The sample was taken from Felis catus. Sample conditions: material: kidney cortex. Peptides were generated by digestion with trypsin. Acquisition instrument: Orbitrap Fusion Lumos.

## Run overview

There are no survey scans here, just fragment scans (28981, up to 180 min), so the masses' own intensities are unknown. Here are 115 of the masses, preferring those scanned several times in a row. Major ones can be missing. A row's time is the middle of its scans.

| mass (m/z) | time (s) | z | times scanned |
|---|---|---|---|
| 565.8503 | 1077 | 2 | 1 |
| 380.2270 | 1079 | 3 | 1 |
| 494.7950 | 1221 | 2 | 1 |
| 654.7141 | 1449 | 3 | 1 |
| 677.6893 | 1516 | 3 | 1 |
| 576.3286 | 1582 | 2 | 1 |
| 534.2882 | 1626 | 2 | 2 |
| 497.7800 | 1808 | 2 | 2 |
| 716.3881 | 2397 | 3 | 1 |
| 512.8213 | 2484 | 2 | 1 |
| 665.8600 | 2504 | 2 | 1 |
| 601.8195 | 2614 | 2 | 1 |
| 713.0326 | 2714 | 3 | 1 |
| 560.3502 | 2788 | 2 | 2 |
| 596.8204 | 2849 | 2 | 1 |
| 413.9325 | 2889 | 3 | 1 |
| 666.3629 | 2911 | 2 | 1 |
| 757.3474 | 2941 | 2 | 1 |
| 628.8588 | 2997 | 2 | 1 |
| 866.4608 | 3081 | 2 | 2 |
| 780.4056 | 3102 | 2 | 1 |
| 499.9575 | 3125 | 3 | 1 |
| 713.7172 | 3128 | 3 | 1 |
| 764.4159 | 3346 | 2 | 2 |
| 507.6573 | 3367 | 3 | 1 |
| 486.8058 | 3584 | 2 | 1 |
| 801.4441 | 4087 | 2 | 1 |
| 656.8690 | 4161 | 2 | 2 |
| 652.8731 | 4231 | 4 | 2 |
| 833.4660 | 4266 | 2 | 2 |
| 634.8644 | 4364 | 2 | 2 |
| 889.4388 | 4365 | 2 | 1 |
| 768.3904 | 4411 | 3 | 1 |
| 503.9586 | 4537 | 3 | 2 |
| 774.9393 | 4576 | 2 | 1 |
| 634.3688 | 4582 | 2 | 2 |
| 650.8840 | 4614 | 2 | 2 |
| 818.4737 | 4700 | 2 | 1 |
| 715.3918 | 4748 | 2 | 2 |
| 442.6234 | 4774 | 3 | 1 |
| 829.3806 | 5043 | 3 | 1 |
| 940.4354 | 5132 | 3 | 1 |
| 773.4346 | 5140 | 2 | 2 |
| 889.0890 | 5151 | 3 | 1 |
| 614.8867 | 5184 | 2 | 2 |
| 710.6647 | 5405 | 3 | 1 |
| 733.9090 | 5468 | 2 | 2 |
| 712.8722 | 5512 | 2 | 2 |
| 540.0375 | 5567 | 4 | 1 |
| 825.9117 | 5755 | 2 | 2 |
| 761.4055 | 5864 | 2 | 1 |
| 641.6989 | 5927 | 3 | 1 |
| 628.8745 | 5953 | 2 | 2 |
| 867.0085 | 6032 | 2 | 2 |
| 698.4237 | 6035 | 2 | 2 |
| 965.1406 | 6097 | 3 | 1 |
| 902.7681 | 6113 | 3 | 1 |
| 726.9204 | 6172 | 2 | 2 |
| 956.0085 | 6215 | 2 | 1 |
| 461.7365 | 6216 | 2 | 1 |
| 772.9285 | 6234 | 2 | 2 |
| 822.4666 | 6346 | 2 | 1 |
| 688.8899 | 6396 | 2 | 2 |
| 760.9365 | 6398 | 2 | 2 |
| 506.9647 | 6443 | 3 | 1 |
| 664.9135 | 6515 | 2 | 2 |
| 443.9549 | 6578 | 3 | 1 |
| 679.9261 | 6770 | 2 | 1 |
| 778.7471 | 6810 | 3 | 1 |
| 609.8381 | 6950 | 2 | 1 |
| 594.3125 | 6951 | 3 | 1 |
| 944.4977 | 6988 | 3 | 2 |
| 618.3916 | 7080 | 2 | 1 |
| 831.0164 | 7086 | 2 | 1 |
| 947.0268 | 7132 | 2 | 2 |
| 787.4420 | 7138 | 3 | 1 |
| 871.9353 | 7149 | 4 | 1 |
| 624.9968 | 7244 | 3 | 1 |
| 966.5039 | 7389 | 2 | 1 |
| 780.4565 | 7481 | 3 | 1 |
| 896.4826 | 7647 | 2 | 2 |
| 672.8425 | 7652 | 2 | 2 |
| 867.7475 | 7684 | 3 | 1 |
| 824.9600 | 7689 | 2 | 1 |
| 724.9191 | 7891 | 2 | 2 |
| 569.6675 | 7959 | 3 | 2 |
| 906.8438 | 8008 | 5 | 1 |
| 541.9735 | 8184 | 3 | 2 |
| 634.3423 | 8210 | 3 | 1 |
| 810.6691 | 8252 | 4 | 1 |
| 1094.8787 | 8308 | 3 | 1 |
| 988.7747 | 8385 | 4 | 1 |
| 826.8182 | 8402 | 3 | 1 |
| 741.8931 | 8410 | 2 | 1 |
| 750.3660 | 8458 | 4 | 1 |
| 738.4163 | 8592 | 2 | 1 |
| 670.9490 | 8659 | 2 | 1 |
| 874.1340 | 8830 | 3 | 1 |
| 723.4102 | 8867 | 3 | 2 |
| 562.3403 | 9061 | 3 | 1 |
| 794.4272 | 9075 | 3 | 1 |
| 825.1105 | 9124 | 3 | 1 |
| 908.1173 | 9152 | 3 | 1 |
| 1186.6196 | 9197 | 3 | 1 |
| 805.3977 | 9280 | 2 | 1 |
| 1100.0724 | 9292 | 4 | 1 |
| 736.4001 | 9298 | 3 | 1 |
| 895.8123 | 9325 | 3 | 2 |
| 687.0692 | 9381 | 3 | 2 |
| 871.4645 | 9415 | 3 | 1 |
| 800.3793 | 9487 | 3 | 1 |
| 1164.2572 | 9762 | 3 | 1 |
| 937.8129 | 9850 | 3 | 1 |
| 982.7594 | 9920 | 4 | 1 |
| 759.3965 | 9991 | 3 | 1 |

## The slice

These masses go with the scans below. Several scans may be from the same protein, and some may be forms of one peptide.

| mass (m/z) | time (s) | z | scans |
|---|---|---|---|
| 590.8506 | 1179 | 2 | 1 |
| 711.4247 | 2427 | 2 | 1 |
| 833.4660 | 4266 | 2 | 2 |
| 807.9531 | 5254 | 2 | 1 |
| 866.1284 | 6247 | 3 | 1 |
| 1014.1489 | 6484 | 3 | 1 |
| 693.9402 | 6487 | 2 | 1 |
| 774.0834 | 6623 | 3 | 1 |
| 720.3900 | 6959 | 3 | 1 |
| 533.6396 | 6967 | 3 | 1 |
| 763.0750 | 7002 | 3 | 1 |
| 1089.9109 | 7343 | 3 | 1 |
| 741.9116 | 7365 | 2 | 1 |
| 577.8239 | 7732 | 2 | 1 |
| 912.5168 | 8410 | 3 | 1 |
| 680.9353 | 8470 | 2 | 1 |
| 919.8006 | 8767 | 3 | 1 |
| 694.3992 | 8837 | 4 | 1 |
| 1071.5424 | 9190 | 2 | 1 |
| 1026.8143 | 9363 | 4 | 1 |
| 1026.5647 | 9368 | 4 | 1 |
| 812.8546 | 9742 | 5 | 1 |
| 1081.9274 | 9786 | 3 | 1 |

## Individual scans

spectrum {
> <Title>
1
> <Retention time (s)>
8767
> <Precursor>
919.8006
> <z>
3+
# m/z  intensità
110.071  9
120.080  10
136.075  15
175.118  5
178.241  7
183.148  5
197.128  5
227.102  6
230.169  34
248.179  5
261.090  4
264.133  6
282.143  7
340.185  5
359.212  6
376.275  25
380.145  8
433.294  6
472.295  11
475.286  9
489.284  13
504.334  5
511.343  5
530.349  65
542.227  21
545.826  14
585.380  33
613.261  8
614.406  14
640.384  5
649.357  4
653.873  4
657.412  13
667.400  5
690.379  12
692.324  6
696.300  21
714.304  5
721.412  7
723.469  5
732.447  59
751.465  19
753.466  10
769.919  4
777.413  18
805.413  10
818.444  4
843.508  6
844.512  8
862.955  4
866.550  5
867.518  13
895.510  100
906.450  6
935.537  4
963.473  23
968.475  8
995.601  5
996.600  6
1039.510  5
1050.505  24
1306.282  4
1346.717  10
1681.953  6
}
ID: (+229.16)-ELLFYPPSMEATVSGESC(+57.02)PGK(+229.16)
Probability correct: 99%
Protein: Prealbumin-like fold domain-containing protein (A0ABI7XG29)
Assigned peaks: imm. F 120.080; imm. Y 136.075; tag ion 230.169; int. ME 261.090; int. PPS-H2O 264.133; int. PPS 282.143; b1 359.212; y1 376.275; y2 433.294; b2 472.295; y3 530.349; int. PPSME 542.227; b3 585.380; int. PPSMEA 613.261; y4 690.379; b4 732.447; y5 777.413; a5 867.518; b5 895.510; y6 906.450; y7 963.473; y8 1050.505

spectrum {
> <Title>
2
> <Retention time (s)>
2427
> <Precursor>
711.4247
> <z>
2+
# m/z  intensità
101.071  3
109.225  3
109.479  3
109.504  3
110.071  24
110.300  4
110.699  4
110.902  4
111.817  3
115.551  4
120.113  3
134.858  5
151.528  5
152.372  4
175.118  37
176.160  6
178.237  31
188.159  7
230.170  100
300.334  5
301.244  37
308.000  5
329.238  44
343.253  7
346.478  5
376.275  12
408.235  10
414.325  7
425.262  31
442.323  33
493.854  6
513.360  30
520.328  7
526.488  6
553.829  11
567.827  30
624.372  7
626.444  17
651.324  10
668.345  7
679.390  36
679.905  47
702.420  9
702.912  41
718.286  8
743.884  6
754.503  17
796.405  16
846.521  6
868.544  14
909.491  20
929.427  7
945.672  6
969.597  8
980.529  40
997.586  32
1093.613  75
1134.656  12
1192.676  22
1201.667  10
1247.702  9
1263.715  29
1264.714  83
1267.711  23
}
ID: (+229.16)-VLAIQNEHIR
Probability correct: 99%
Protein: Lysosomal alpha-mannosidase (MAN2B1, O46432)
Assigned peaks: imm. Q 101.071; imm. H 110.071; y1 175.118; tag ion 230.170; a1 301.244; b1 329.238; y3-NH3 408.235; a2 414.325; y3 425.262; b2 442.323; b3 513.360; b8^2 567.827; b9^2 624.372; b4 626.444; y5-NH3 651.324; y5 668.345; p-H2O^2 702.420; p-NH3^2 702.912; b5 754.503; y6 796.405; b6 868.544; y7 909.491; a7 969.597; y8 980.529; b7 997.586; y9 1093.613; b8 1134.656

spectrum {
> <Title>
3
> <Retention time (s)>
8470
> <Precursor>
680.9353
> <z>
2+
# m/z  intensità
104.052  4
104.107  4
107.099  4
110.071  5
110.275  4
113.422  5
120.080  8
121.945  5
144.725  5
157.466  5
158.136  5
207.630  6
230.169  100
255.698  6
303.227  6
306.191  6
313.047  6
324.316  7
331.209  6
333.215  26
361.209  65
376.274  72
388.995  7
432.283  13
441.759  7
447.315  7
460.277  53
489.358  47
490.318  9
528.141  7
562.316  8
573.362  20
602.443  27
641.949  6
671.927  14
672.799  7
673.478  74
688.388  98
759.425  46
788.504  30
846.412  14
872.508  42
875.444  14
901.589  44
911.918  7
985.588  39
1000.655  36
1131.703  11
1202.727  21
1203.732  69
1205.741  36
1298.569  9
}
ID: (+229.16)-MVLDALIK(+229.16)
Probability correct: 99%
Protein: Succinate dehydrogenase [ubiquinone] iron-sulfur subunit, mitochondrial (SDHB, A0ABI7ZAK4)
Assigned peaks: imm. M 104.052; tag ion 230.169; a1 333.215; b1 361.209; y1 376.274; a2 432.283; b2 460.277; y2 489.358; b3 573.362; y3 602.443; p-H2O^2 671.927; y4 673.478; b4 688.388; b5 759.425; y5 788.504; b6 872.508; y6 901.589; b7 985.588; y7 1000.655

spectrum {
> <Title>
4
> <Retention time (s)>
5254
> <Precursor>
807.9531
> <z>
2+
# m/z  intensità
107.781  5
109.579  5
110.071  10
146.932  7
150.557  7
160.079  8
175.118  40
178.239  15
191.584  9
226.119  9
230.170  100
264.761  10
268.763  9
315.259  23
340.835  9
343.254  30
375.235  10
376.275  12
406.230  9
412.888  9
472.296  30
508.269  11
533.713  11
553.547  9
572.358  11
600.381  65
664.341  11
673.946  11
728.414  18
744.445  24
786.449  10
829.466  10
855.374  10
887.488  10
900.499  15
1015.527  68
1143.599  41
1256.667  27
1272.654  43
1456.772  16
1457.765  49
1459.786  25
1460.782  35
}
ID: (+229.16)-IEQQTADQLLAR
Probability correct: 99%
Protein: Laminin subunit gamma 1 (LAMC1, A0ABI7WDT1)
Assigned peaks: y1 175.118; tag ion 230.170; a1 315.259; b1 343.254; b2 472.296; a3 572.358; y5 600.381; b4 728.414; y7 786.449; b5 829.466; y8 887.488; b6 900.499; b7 1015.527; b9 1256.667; y11 1272.654

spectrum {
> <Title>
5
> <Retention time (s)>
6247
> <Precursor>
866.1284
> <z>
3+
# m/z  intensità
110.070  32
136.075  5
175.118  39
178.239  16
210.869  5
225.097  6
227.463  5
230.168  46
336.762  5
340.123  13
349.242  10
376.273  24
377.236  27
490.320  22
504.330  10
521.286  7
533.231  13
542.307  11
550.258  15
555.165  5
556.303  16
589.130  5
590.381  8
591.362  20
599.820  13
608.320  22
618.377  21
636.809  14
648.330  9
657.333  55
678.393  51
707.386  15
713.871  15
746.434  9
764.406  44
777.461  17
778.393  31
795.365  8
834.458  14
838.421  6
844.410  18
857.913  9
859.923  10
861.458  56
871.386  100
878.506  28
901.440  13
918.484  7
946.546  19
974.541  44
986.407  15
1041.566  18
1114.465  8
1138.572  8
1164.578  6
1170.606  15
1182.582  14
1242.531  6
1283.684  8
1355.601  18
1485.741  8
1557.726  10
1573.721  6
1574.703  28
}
ID: (+229.16)-GAYSVGPLHSDLEYTVSSQK(+229.16)
Probability correct: 99%
Protein: Prealbumin-like fold domain-containing protein (A0ABI7XG29)
Assigned peaks: imm. H 110.070; imm. Y 136.075; int. HS 225.097; tag ion 230.168; int. HSD 340.123; y1 376.273; y2 504.330; b3 521.286; int. PLHSD 550.258; b9^2 556.303; y3 591.362; b10^2 599.820; b4 608.320; b11-H2O^2 648.330; b11^2 657.333; y4 678.393; b5 707.386; b12^2 713.871; b6 764.406; y5 777.461; b13^2 778.393; b14^2 859.923; b7 861.458; y6 878.506; b15-H2O^2 901.440; a8 946.546; b8 974.541; y7 1041.566; y8 1170.606; y9 1283.684; y11 1485.741

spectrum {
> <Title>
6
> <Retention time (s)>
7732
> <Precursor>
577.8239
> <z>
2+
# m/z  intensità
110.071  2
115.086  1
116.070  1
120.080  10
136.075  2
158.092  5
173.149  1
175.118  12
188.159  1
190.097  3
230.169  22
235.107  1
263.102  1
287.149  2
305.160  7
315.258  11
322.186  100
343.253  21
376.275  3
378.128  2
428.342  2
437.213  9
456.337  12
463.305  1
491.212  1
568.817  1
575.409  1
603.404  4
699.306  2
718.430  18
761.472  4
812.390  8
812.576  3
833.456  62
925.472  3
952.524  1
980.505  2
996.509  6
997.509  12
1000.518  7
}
ID: (+229.16)-IIFDDFR
Probability correct: 99%
Protein: Dolichyl-diphosphooligosaccharide--protein glycosyltransferase subunit STT3A (STT3A, A0ABI7XW83)
Assigned peaks: imm. F 120.080; y1-NH3 158.092; y1 175.118; tag ion 230.169; int. FD-CO 235.107; int. FD 263.102; y2-NH3 305.160; a1 315.258; y2 322.186; b1 343.253; int. FDD 378.128; a2 428.342; y3 437.213; b2 456.337; int. IFDD 491.212; p-H2O^2 568.817; a3 575.409; b3 603.404; y5 699.306; b4 718.430; y6 812.390; b5 833.456

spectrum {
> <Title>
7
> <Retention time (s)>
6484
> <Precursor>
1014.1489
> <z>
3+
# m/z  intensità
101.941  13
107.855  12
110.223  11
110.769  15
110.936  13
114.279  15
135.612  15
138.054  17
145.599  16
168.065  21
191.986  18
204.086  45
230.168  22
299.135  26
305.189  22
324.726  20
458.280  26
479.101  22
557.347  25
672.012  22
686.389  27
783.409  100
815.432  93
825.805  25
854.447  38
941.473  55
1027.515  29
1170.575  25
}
ID: (+229.16)-LDVEEPDSANSSFYSTQSAPASQAGPR
Probability correct: 90%
Protein: Nuclear mitotic apparatus protein 1 N-terminal hook domain-containing protein (NUMA1, A0ABI8A9V2)
Assigned peaks: tag ion 230.168; b2 458.280; b3 557.347; b4 686.389; y8 783.409; b5 815.432; y9 854.447; y10 941.473; b7 1027.515; y12 1170.575

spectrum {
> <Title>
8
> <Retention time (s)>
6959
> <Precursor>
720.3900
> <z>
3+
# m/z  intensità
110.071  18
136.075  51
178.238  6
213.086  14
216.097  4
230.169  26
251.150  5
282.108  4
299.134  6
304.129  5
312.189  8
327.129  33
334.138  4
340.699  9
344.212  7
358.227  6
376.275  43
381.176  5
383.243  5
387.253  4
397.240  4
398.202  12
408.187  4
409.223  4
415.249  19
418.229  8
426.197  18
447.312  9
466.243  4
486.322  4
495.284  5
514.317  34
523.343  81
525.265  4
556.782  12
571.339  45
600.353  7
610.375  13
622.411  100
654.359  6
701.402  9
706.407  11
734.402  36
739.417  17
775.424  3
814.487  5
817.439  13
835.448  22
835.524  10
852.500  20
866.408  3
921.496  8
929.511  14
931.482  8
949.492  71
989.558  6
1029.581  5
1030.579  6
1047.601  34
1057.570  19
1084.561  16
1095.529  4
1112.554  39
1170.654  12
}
ID: (+229.16)-NAVGYTNYPDNVVFK(+229.16)
Probability correct: 99%
Protein: pyruvate carboxylase (PC, A0ABI8ASF2)
Assigned peaks: imm. Y 136.075; int. PD 213.086; int. TN 216.097; tag ion 230.169; int. PDN 327.129; b1 344.212; y1 376.275; a2 387.253; b2-H2O 397.240; b2 415.249; int. PDNV 426.197; a3 486.322; b3 514.317; y2 523.343; int. PDNVV 525.265; b4 571.339; y3 622.411; a5 706.407; b5 734.402; b6-H2O 817.439; b6 835.448; y5 835.524; a7 921.496; b7-H2O 931.482; b7 949.492; y7-H2O 1029.581; y7-NH3 1030.579; y7 1047.601; a8 1084.561; b8-NH3 1095.529; b8 1112.554

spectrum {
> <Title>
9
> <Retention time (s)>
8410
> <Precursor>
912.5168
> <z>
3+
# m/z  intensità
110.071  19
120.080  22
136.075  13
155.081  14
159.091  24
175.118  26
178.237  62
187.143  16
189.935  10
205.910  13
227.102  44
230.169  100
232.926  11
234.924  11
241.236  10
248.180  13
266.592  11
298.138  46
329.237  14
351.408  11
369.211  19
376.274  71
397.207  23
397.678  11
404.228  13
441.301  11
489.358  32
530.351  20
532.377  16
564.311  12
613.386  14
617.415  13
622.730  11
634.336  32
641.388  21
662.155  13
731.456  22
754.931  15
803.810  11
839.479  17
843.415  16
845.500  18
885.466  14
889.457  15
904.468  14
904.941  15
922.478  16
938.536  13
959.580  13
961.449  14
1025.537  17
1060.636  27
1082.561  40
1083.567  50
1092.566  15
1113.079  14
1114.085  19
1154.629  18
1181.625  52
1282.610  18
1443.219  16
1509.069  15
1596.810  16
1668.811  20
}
ID: (+229.16)-VLNGPEGEGVPEAVVTLNNQIK(+229.16)
Probability correct: 99%
Protein: Prealbumin-like fold domain-containing protein (A0ABI7XG29)
Assigned peaks: tag ion 230.169; int. PEA 298.138; b1 329.237; y1 376.274; int. VPEA 397.207; y2 489.358; b4 613.386; y3 617.415; y4 731.456; b6 839.479; y5 845.500; b8 1025.537; b9 1082.561; b9 iso1 1083.567; b10 1181.625

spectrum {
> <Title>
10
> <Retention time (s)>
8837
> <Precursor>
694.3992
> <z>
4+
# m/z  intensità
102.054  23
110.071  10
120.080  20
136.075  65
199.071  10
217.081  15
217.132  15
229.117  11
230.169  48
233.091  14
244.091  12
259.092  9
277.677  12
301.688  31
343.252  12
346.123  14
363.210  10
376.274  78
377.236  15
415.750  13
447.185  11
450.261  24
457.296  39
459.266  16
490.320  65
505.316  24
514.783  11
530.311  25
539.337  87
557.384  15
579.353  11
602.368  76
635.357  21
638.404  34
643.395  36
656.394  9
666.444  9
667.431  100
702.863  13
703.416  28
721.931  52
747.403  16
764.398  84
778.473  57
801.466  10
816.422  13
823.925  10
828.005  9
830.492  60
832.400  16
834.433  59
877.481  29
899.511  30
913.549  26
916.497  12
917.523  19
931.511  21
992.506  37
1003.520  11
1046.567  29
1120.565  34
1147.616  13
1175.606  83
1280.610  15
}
ID: (+229.16)-LYEEIDQVLGK(+229.16)DPITPEK(+229.16)
Probability correct: 99%
Protein: Cytochrome P450 family 20 subfamily A member 1 (CYP20A1, A0ABI7ZVH4)
Assigned peaks: imm. E 102.054; imm. Y 136.075; tag ion 230.169; y3^2 301.688; b1 343.252; y1 376.274; y2 505.316; int. GK(+229.16)D 530.311; y3 602.368; b3 635.357; int. LGK(+229.16)D 643.395; y4 703.416; y9^2 721.931; b4 764.398; y10^2 778.473; y11^2 828.005; b5 877.481; y6 913.549; b12^2 931.511; b6 992.506; b7 1120.565

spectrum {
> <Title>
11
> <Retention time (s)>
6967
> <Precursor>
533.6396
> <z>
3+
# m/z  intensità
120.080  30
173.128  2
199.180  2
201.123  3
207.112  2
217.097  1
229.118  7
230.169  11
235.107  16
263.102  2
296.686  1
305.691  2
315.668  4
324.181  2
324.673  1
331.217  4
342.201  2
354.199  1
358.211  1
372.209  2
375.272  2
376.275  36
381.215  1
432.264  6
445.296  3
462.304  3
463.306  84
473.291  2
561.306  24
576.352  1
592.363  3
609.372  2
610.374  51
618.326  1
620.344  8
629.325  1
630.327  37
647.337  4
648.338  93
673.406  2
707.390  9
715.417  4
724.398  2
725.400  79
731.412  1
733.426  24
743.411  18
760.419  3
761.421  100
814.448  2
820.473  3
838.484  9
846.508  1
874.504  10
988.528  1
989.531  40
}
ID: (+229.16)-TTESLIDFSK(+229.16)
Probability correct: 99%
Protein: 3-hydroxyacyl-CoA dehydrogenase (HADH, A0ABI7YC58)
Assigned peaks: imm. F 120.080; int. SL-CO 173.128; int. SL 201.123; int. FS-CO 207.112; int. FS-H2O 217.097; int. ID 229.118; tag ion 230.169; int. FS 235.107; int. DF 263.102; y3-H2O^2 296.686; y3^2 305.691; b1 331.217; int. LID 342.201; y4-H2O^2 354.199; y1 376.275; b2 432.264; y2-H2O 445.296; y2 463.306; b3 561.306; y3-H2O 592.363; y3 610.374; a4 620.344; b4-H2O 630.327; b4 648.338; y4-H2O 707.390; y4 725.400; a5 733.426; b5-H2O 743.411; b5 761.421; y5-H2O 820.473; y5 838.484; a6 846.508; b6 874.504; b7 989.531

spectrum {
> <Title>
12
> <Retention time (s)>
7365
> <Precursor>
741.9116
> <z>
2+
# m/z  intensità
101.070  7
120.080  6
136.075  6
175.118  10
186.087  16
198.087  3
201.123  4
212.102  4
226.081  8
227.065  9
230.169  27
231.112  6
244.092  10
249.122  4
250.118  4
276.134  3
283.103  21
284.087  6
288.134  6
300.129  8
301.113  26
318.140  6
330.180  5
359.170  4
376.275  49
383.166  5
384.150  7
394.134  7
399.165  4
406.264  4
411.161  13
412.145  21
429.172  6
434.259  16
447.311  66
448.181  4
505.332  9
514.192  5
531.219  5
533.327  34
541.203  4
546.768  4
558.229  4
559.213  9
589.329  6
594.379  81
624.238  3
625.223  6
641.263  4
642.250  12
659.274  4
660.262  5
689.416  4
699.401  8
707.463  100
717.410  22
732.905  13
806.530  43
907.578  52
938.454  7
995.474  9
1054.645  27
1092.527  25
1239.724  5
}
ID: QDGQFTVLFAK(+229.16)
Probability correct: 99%
Protein: Alpha-2-HS-glycoprotein (AHSG, A0ABI7YYG7)
Assigned peaks: a1 101.070; imm. F 120.080; int. GQ 186.087; int. TV 201.123; b2-H2O 226.081; b2-NH3 227.065; tag ion 230.169; int. FT-H2O 231.112; b2 244.092; int. FT 249.122; int. QF 276.134; b3-H2O 283.103; b3-NH3 284.087; b3 301.113; y1 376.275; b4-H2O 411.161; b4-NH3 412.145; b4 429.172; y2 447.311; int. DGQF 448.181; b5-H2O 558.229; b5-NH3 559.213; y3 594.379; b6-H2O 659.274; b6-NH3 660.262; y4 707.463; p-H2O^2 732.905; y5 806.530; y6 907.578; y7 1054.645; y9 1239.724

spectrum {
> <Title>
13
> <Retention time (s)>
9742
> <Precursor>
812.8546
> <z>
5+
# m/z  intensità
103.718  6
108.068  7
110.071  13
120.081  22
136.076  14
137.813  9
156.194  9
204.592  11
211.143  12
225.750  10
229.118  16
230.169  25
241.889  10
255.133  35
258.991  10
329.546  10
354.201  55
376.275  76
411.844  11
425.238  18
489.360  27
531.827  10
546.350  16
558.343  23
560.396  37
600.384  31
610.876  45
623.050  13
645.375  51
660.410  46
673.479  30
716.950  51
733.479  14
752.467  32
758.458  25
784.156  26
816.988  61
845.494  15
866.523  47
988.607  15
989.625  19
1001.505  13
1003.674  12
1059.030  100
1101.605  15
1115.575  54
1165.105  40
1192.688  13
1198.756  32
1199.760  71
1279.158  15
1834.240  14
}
ID: (+229.16)-TLNSISTSTDAASVVHSTDLVVEAIVENLK(+229.16)MK(+229.16)
Probability correct: 99%
Protein: 3-hydroxyacyl-CoA dehydrogenase (HADH, A0ABI7YC58)
Assigned peaks: imm. H 110.071; int. DL 229.118; tag ion 230.169; y1 376.275; y5^2 546.350; b3 558.343; y6^2 610.876; b4 645.375; y7^2 660.410; y8^2 716.950; y9^2 752.467; b5 758.458; y10^2 816.988; b6 845.494; y11^2 866.523; b18^2 1001.505; b19^2 1059.030; y27^3 1101.605; b20^2 1115.575; b21^2 1165.105; y17^2 1192.688; b23^2 1279.158

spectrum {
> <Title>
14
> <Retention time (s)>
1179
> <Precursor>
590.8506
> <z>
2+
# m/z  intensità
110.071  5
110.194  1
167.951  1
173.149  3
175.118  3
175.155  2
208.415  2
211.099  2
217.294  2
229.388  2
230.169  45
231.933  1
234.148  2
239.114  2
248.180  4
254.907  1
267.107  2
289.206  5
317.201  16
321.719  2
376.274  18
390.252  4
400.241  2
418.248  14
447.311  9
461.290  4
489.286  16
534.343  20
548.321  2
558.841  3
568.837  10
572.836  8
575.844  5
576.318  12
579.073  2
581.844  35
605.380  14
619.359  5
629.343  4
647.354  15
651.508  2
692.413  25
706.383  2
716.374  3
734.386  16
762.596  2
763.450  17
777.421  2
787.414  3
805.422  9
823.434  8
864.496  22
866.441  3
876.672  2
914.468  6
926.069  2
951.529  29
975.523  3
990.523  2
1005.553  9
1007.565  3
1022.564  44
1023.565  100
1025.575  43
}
ID: (+229.16)-STASASAK(+229.16)
Probability correct: 99%
Protein: 3-hydroxyacyl-CoA dehydrogenase (HADH, A0ABI7YC58)
Assigned peaks: tag ion 230.169; a1 289.206; b1 317.201; y1 376.274; a2 390.252; b2-H2O 400.241; b2 418.248; y2 447.311; a3 461.290; b3 489.286; y3 534.343; a4 548.321; b4 576.318; p-H2O^2 581.844; y4 605.380; a5 619.359; b5-H2O 629.343; b5 647.354; y5 692.413; b6-H2O 716.374; b6 734.386; y6 763.450; b7-H2O 787.414; b7 805.422; y7 864.496

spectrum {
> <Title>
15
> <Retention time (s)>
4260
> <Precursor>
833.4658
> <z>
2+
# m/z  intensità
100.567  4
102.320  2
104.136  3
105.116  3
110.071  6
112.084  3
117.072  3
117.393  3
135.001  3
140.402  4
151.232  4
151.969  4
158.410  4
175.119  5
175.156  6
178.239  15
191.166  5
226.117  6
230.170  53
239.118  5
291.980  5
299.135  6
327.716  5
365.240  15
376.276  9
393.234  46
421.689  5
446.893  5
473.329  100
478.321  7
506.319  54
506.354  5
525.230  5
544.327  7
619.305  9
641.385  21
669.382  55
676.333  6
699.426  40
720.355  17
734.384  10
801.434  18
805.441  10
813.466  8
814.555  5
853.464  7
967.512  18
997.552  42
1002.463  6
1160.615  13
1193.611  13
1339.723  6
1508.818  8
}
ID: (+229.16)-YLYPSNPEPK(+229.16)
Probability correct: 99%
Protein: ATP synthase F(0) complex subunit 8 (MT-ATP8, P48896)
Assigned peaks: tag ion 230.170; int. PSN 299.135; a1 365.240; y1 376.276; b1 393.234; y2 473.329; a2 478.321; b2 506.319; int. PSNPE 525.230; a3 641.385; b3 669.382; y4 699.426; y5 813.466; b5 853.464; b6 967.512; y7 997.552; y8 1160.615; b8 1193.611

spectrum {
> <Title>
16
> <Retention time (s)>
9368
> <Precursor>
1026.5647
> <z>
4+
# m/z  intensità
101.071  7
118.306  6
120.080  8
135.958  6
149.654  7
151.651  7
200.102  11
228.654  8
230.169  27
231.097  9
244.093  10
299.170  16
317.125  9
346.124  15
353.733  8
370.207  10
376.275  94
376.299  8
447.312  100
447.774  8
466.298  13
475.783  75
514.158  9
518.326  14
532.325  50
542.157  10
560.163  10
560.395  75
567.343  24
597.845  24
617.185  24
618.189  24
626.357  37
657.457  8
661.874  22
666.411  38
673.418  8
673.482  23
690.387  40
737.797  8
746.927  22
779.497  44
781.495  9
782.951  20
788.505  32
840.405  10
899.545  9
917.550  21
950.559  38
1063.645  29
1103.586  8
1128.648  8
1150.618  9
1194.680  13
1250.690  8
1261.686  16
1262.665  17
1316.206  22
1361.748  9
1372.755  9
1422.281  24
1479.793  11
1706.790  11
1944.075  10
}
ID: (+229.16)-HVTVIGGGLMGAGIAQVAAATGHTVMLVDQTEDILAK(+229.16)
Probability correct: 99%
Protein: 3-hydroxyacyl-CoA dehydrogenase (HADH, A0ABI7YC58)
Assigned peaks: imm. Q 101.071; int. AQ 200.102; tag ion 230.169; int. TE 231.097; int. DQ 244.093; int. AQV 299.170; int. MGAG 317.125; int. TED 346.124; int. GIAQ 370.207; y1 376.275; y2 447.312; b2 466.298; b8^2 475.783; b9^2 532.325; y3 560.395; b3 567.343; b10^2 597.845; b11^2 626.357; b12^2 661.874; b4 666.411; y4 673.482; b13^2 690.387; b14^2 746.927; b5 779.497; y5 788.505; y6-H2O 899.545; y6 917.550; b8 950.559; b9 1063.645; y8-H2O 1128.648; b10 1194.680; y9 1261.686; b13-H2O 1361.748

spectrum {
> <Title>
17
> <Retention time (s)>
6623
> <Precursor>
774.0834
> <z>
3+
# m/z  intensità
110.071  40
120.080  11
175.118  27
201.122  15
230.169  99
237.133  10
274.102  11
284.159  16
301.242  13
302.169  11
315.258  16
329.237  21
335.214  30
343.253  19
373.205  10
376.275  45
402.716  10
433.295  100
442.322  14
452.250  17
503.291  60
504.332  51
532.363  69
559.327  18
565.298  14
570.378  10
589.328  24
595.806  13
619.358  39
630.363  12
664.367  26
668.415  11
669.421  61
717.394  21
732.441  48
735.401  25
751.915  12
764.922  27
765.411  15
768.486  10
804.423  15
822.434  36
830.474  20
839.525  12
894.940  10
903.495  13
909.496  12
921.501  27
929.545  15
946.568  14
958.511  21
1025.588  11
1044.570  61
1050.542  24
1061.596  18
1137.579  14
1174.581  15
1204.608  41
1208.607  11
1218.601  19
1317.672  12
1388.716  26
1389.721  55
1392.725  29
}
ID: (+229.16)-FMGVASVESASGEAVHVGK(+229.16)
Probability correct: 99%
Protein: Alpha-2-HS-glycoprotein (AHSG, A0ABI7YYG7)
Assigned peaks: imm. H 110.071; imm. F 120.080; tag ion 230.169; int. SGE 274.102; y4^2 335.214; y1 376.275; y2 433.295; y3 532.363; b3 565.298; b4 664.367; y4 669.421; b5-H2O 717.394; b5 735.401; y5 768.486; b6-H2O 804.423; b6 822.434; y6 839.525; b16^2 894.940; b7-H2O 903.495; b7 921.501; y8 1025.588; b8 1050.542; b9 1137.579; b10 1208.607

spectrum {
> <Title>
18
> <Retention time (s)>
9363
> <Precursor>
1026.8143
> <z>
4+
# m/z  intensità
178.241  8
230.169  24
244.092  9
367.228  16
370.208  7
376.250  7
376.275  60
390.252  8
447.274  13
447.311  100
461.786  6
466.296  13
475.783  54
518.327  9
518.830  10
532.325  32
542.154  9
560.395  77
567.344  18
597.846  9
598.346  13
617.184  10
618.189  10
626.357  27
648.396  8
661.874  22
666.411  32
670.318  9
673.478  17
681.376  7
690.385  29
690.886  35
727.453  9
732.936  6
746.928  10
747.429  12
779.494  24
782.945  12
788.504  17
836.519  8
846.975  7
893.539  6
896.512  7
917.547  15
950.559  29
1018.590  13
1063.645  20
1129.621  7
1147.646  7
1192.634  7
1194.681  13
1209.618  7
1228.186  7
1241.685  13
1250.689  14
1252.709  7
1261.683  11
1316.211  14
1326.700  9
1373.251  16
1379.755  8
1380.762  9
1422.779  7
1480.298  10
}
Compared with scan 16, the neutral mass is about 1.00 Da heavier. The peaks in common include scan 16's b14^2, y1, y2, y3, y4, y5, y6 and y9.
ID: (+229.16)-HVTVIGGGLMGAGIAQ(+0.98)VAAATGHTVMLVDQTEDILAK(+229.16)
Probability correct: 60%
Lower-ranked matches: (+229.16)-HVTVIGGGLMGAGIAQVAAATGHTVMLVDQTEDILAK(+229.16) isolated at M+1, probability 30%
The extra dalton could be deamidation or an isotope peak.
Protein: 3-hydroxyacyl-CoA dehydrogenase (HADH, A0ABI7YC58)
Assigned peaks under the best match: tag ion 230.169; int. DQ 244.092; b1 367.228; y1 376.275; b5^2 390.252; b7^2 447.274; y2 447.311; b2 466.296; b8^2 475.783; b9^2 532.325; y3 560.395; b3 567.344; b10^2 597.846; b10^2 iso1 598.346; b11^2 626.357; b4-H2O 648.396; b12^2 661.874; b4 666.411; y4 673.478; b13-H2O^2 681.376; b13^2 690.385; b13^2 iso1 690.886; b14^2 746.928; b14^2 iso1 747.429; b5 779.494; y5 788.504; b6 836.519; b16^2 846.975; b7 893.539; y6 917.547; b8 950.559; y7 1018.590; b9 1063.645; y8-NH3 1129.621; b24-NH3^2 1192.634; b10 1194.681; b25^2 1250.689; y9 1261.683; b13 1379.755; b13 iso1 1380.762

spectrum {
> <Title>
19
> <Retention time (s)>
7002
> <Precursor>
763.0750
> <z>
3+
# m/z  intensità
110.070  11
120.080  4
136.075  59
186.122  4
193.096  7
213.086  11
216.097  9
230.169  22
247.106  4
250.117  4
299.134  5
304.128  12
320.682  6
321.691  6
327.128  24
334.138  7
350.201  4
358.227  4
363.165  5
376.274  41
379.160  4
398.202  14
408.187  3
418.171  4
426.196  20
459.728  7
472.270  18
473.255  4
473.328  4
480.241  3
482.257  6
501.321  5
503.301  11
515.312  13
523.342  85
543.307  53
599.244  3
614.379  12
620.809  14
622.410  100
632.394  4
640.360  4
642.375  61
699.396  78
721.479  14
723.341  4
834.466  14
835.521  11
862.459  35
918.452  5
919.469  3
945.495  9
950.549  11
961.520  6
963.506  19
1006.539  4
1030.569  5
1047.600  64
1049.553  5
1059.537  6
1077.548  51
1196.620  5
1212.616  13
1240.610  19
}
Compared with scan 8, the neutral mass is about 128.06 Da heavier. Shared peaks include scan 8's y1, y2, y3, y5 and y7. Moved by the same mass: that scan's b1 to 472.270 (b3 here), b2 to 543.307 (b4 here), b3 to 642.375 (b5 here), b4 to 699.396 (b6 here), b5 to 862.459 (b7 here).
ID: (+229.16)-GANAVGYTNYPDNVVFK(+229.16)
Probability correct: 99%
Protein: pyruvate carboxylase (PC, A0ABI8ASF2)
Assigned peaks: imm. F 120.080; imm. Y 136.075; int. PD 213.086; int. TN 216.097; tag ion 230.169; int. PDN 327.128; b2 358.227; y1 376.274; int. YTN 379.160; int. PDNV 426.196; b3 472.270; a4 515.312; y2 523.342; b4 543.307; a5 614.379; y3 622.410; b5 642.375; b6 699.396; y4 721.479; a7 834.466; y5 835.521; b7 862.459; b8-H2O 945.495; y6 950.549; b8 963.506; y7-NH3 1030.569; y7 1047.600; a9 1049.553; b9-H2O 1059.537; b9 1077.548; a10 1212.616; b10 1240.610

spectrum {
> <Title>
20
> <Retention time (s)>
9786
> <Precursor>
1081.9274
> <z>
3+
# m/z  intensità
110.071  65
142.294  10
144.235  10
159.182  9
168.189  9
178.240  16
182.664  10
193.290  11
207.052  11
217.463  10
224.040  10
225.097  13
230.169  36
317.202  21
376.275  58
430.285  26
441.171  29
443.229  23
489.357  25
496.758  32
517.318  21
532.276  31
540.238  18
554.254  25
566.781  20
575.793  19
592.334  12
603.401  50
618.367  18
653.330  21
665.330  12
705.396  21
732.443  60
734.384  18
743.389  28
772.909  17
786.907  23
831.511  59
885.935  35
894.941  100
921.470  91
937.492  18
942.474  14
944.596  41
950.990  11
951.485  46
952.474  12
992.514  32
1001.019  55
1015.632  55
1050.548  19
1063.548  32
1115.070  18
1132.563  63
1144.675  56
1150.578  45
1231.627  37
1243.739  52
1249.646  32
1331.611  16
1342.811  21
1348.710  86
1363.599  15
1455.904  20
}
ID: (+229.16)-SISTSTDAASVVHSTDLVVEAIVENLK(+229.16)
Probability correct: 99%
Protein: 3-hydroxyacyl-CoA dehydrogenase (HADH, A0ABI7YC58)
Assigned peaks: imm. H 110.071; int. HS 225.097; tag ion 230.169; b1 317.202; y1 376.275; b2 430.285; int. HSTD 441.171; y2 489.357; b3 517.318; y3 603.401; b4 618.367; b5 705.396; y4 732.443; b13-H2O^2 734.384; b13^2 743.389; b14^2 786.907; y5 831.511; b16-H2O^2 885.935; b16^2 894.941; b7 921.470; b17-H2O^2 942.474; y6 944.596; b17^2 951.485; b8 992.514; b18^2 1001.019; y7 1015.632; b19^2 1050.548; b9 1063.548; b20^2 1115.070; b10-H2O 1132.563; y8 1144.675; b10 1150.578; b11-H2O 1231.627; y9 1243.739; b11 1249.646; y10 1342.811; b12 1348.710; y11 1455.904

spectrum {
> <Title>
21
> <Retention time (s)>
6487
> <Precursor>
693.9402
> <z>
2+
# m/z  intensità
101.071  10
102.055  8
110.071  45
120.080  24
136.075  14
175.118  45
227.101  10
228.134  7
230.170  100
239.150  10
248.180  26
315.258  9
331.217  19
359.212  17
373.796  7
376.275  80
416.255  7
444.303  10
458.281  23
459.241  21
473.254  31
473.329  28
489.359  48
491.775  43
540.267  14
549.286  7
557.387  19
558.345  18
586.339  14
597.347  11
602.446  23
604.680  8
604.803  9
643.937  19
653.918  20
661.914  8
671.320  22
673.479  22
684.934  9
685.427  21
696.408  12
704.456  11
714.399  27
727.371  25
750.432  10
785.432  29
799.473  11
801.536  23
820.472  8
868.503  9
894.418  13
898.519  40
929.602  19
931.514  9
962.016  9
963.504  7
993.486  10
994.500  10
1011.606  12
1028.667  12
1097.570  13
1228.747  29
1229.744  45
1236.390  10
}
ID: (+229.16)-ENIQALLK(+229.16)
Probability correct: 99%
Protein: Retinoic acid induced 14 (RAI14, A0ABI7Y6W0)
Assigned peaks: imm. Q 101.071; imm. E 102.055; tag ion 230.170; a1 331.217; b1 359.212; y1 376.275; b2 473.254; y2 489.359; a3 558.345; b3 586.339; y3 602.446; y4 673.479; p-H2O^2 684.934; p-NH3^2 685.427; b4 714.399; b5 785.432; y5 801.536; b6 898.519; b7 1011.606; y7 1028.667

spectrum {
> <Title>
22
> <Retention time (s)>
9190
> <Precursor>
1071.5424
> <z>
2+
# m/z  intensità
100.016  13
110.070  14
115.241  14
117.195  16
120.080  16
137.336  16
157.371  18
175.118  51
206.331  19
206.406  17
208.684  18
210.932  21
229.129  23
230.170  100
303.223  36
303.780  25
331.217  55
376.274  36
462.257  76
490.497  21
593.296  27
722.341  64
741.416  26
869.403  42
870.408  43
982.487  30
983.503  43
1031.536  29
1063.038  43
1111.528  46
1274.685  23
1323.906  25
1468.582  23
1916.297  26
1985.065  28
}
ID: (+229.16)-TMMEFLEQGEATLSVAR
Probability correct: 99%
Protein: Fumarylacetoacetase-like C-terminal domain-containing protein (FAHD2A, A0ABI7Y0I2)
Assigned peaks: imm. F 120.080; y1 175.118; y2-NH3 229.129; tag ion 230.170; a1 303.223; b1 331.217; b2 462.257; b3 593.296; b4 722.341; b5 869.403; b5 iso1 870.408; b6 982.487; y10 1031.536; b7 1111.528

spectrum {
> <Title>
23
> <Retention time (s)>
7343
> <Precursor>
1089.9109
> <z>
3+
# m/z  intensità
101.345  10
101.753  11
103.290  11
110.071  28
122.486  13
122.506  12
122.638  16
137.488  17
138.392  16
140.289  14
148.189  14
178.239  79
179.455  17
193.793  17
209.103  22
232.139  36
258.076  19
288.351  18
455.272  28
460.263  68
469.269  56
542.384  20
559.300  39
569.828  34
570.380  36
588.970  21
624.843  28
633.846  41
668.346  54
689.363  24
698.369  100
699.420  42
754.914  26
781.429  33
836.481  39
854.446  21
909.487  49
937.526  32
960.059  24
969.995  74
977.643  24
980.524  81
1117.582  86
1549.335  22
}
ID: (+229.16)-LQVEHTVTEEITDVDLVHAQIHVAEGR
Probability correct: 99%
Protein: pyruvate carboxylase (PC, A0ABI8ASF2)
Assigned peaks: imm. H 110.071; int. HA 209.103; y2 232.139; b6-H2O^2 460.263; b6^2 469.269; a3 542.384; y10^2 559.300; b3 570.380; b9-H2O^2 624.843; b9^2 633.846; y6 668.346; b10-H2O^2 689.363; b10^2 698.369; b4 699.420; b11^2 754.914; y7 781.429; b5 836.481; y8 909.487; b6 937.526; b15^2 969.995; y9 980.524; y10 1117.582

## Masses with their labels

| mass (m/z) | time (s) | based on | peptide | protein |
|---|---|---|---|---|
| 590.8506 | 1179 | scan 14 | (+229.16)-STASASAK(+229.16) | HADH |
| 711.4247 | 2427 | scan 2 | (+229.16)-VLAIQNEHIR | MAN2B1 |
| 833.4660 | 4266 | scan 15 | (+229.16)-YLYPSNPEPK(+229.16) | MT-ATP8 |
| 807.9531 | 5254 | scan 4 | (+229.16)-IEQQTADQLLAR | LAMC1 |
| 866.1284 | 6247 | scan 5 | (+229.16)-GAYSVGPLHSDLEYTVSSQK(+229.16) | Prealbumin-like fold domain-containing protein (A0ABI7XG29) |
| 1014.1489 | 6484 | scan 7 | (+229.16)-LDVEEPDSANSSFYSTQSAPASQAGPR | NUMA1 |
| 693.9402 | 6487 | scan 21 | (+229.16)-ENIQALLK(+229.16) | RAI14 |
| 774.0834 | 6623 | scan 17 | (+229.16)-FMGVASVESASGEAVHVGK(+229.16) | AHSG |
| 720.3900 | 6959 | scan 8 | (+229.16)-NAVGYTNYPDNVVFK(+229.16) | pyruvate carboxylase (A0ABI8ASF2) |
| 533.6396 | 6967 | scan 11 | (+229.16)-TTESLIDFSK(+229.16) | HADH |
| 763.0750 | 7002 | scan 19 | (+229.16)-GANAVGYTNYPDNVVFK(+229.16) | pyruvate carboxylase (A0ABI8ASF2) |
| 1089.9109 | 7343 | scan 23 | (+229.16)-LQVEHTVTEEITDVDLVHAQIHVAEGR | pyruvate carboxylase (A0ABI8ASF2) |
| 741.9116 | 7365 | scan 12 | QDGQFTVLFAK(+229.16) | AHSG |
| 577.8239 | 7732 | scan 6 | (+229.16)-IIFDDFR | STT3A |
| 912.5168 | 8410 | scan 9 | (+229.16)-VLNGPEGEGVPEAVVTLNNQIK(+229.16) | Prealbumin-like fold domain-containing protein (A0ABI7XG29) |
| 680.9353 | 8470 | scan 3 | (+229.16)-MVLDALIK(+229.16) | SDHB |
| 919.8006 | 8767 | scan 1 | (+229.16)-ELLFYPPSMEATVSGESC(+57.02)PGK(+229.16) | Prealbumin-like fold domain-containing protein (A0ABI7XG29) |
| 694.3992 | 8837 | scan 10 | (+229.16)-LYEEIDQVLGK(+229.16)DPITPEK(+229.16) | CYP20A1 |
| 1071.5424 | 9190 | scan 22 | (+229.16)-TMMEFLEQGEATLSVAR | FAHD2A |
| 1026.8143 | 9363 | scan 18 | (+229.16)-HVTVIGGGLMGAGIAQ(+0.98)VAAATGHTVMLVDQTEDILAK(+229.16) (uncertain) | HADH |
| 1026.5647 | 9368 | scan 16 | (+229.16)-HVTVIGGGLMGAGIAQVAAATGHTVMLVDQTEDILAK(+229.16) | HADH |
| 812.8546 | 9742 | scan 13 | (+229.16)-TLNSISTSTDAASVVHSTDLVVEAIVENLK(+229.16)MK(+229.16) | HADH |
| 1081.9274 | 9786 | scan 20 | (+229.16)-SISTSTDAASVVHSTDLVVEAIVENLK(+229.16) | HADH |

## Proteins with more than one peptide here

- Scans 1, 5 and 9: 3 peptides of Prealbumin-like fold domain-containing protein (A0ABI7XG29). These scans cover residues 335-356, 771-791 and 836-855 of its 1280 residues.
- Scans 8, 19 and 23: 3 peptides of pyruvate carboxylase (PC, A0ABI8ASF2). These scans cover residues 394-420 and 710-726 of its 1243 residues.
- Scans 11, 13, 14, 16, 18 and 20: 5 peptides of 3-hydroxyacyl-CoA dehydrogenase (HADH, A0ABI7YC58). These scans cover residues 16-23, 29-65, 96-127 and 193-202 of its 314 residues.
- Scans 12 and 17: 2 peptides of Alpha-2-HS-glycoprotein (AHSG, A0ABI7YYG7). These scans cover residues 121-131 and 314-332 of its 361 residues.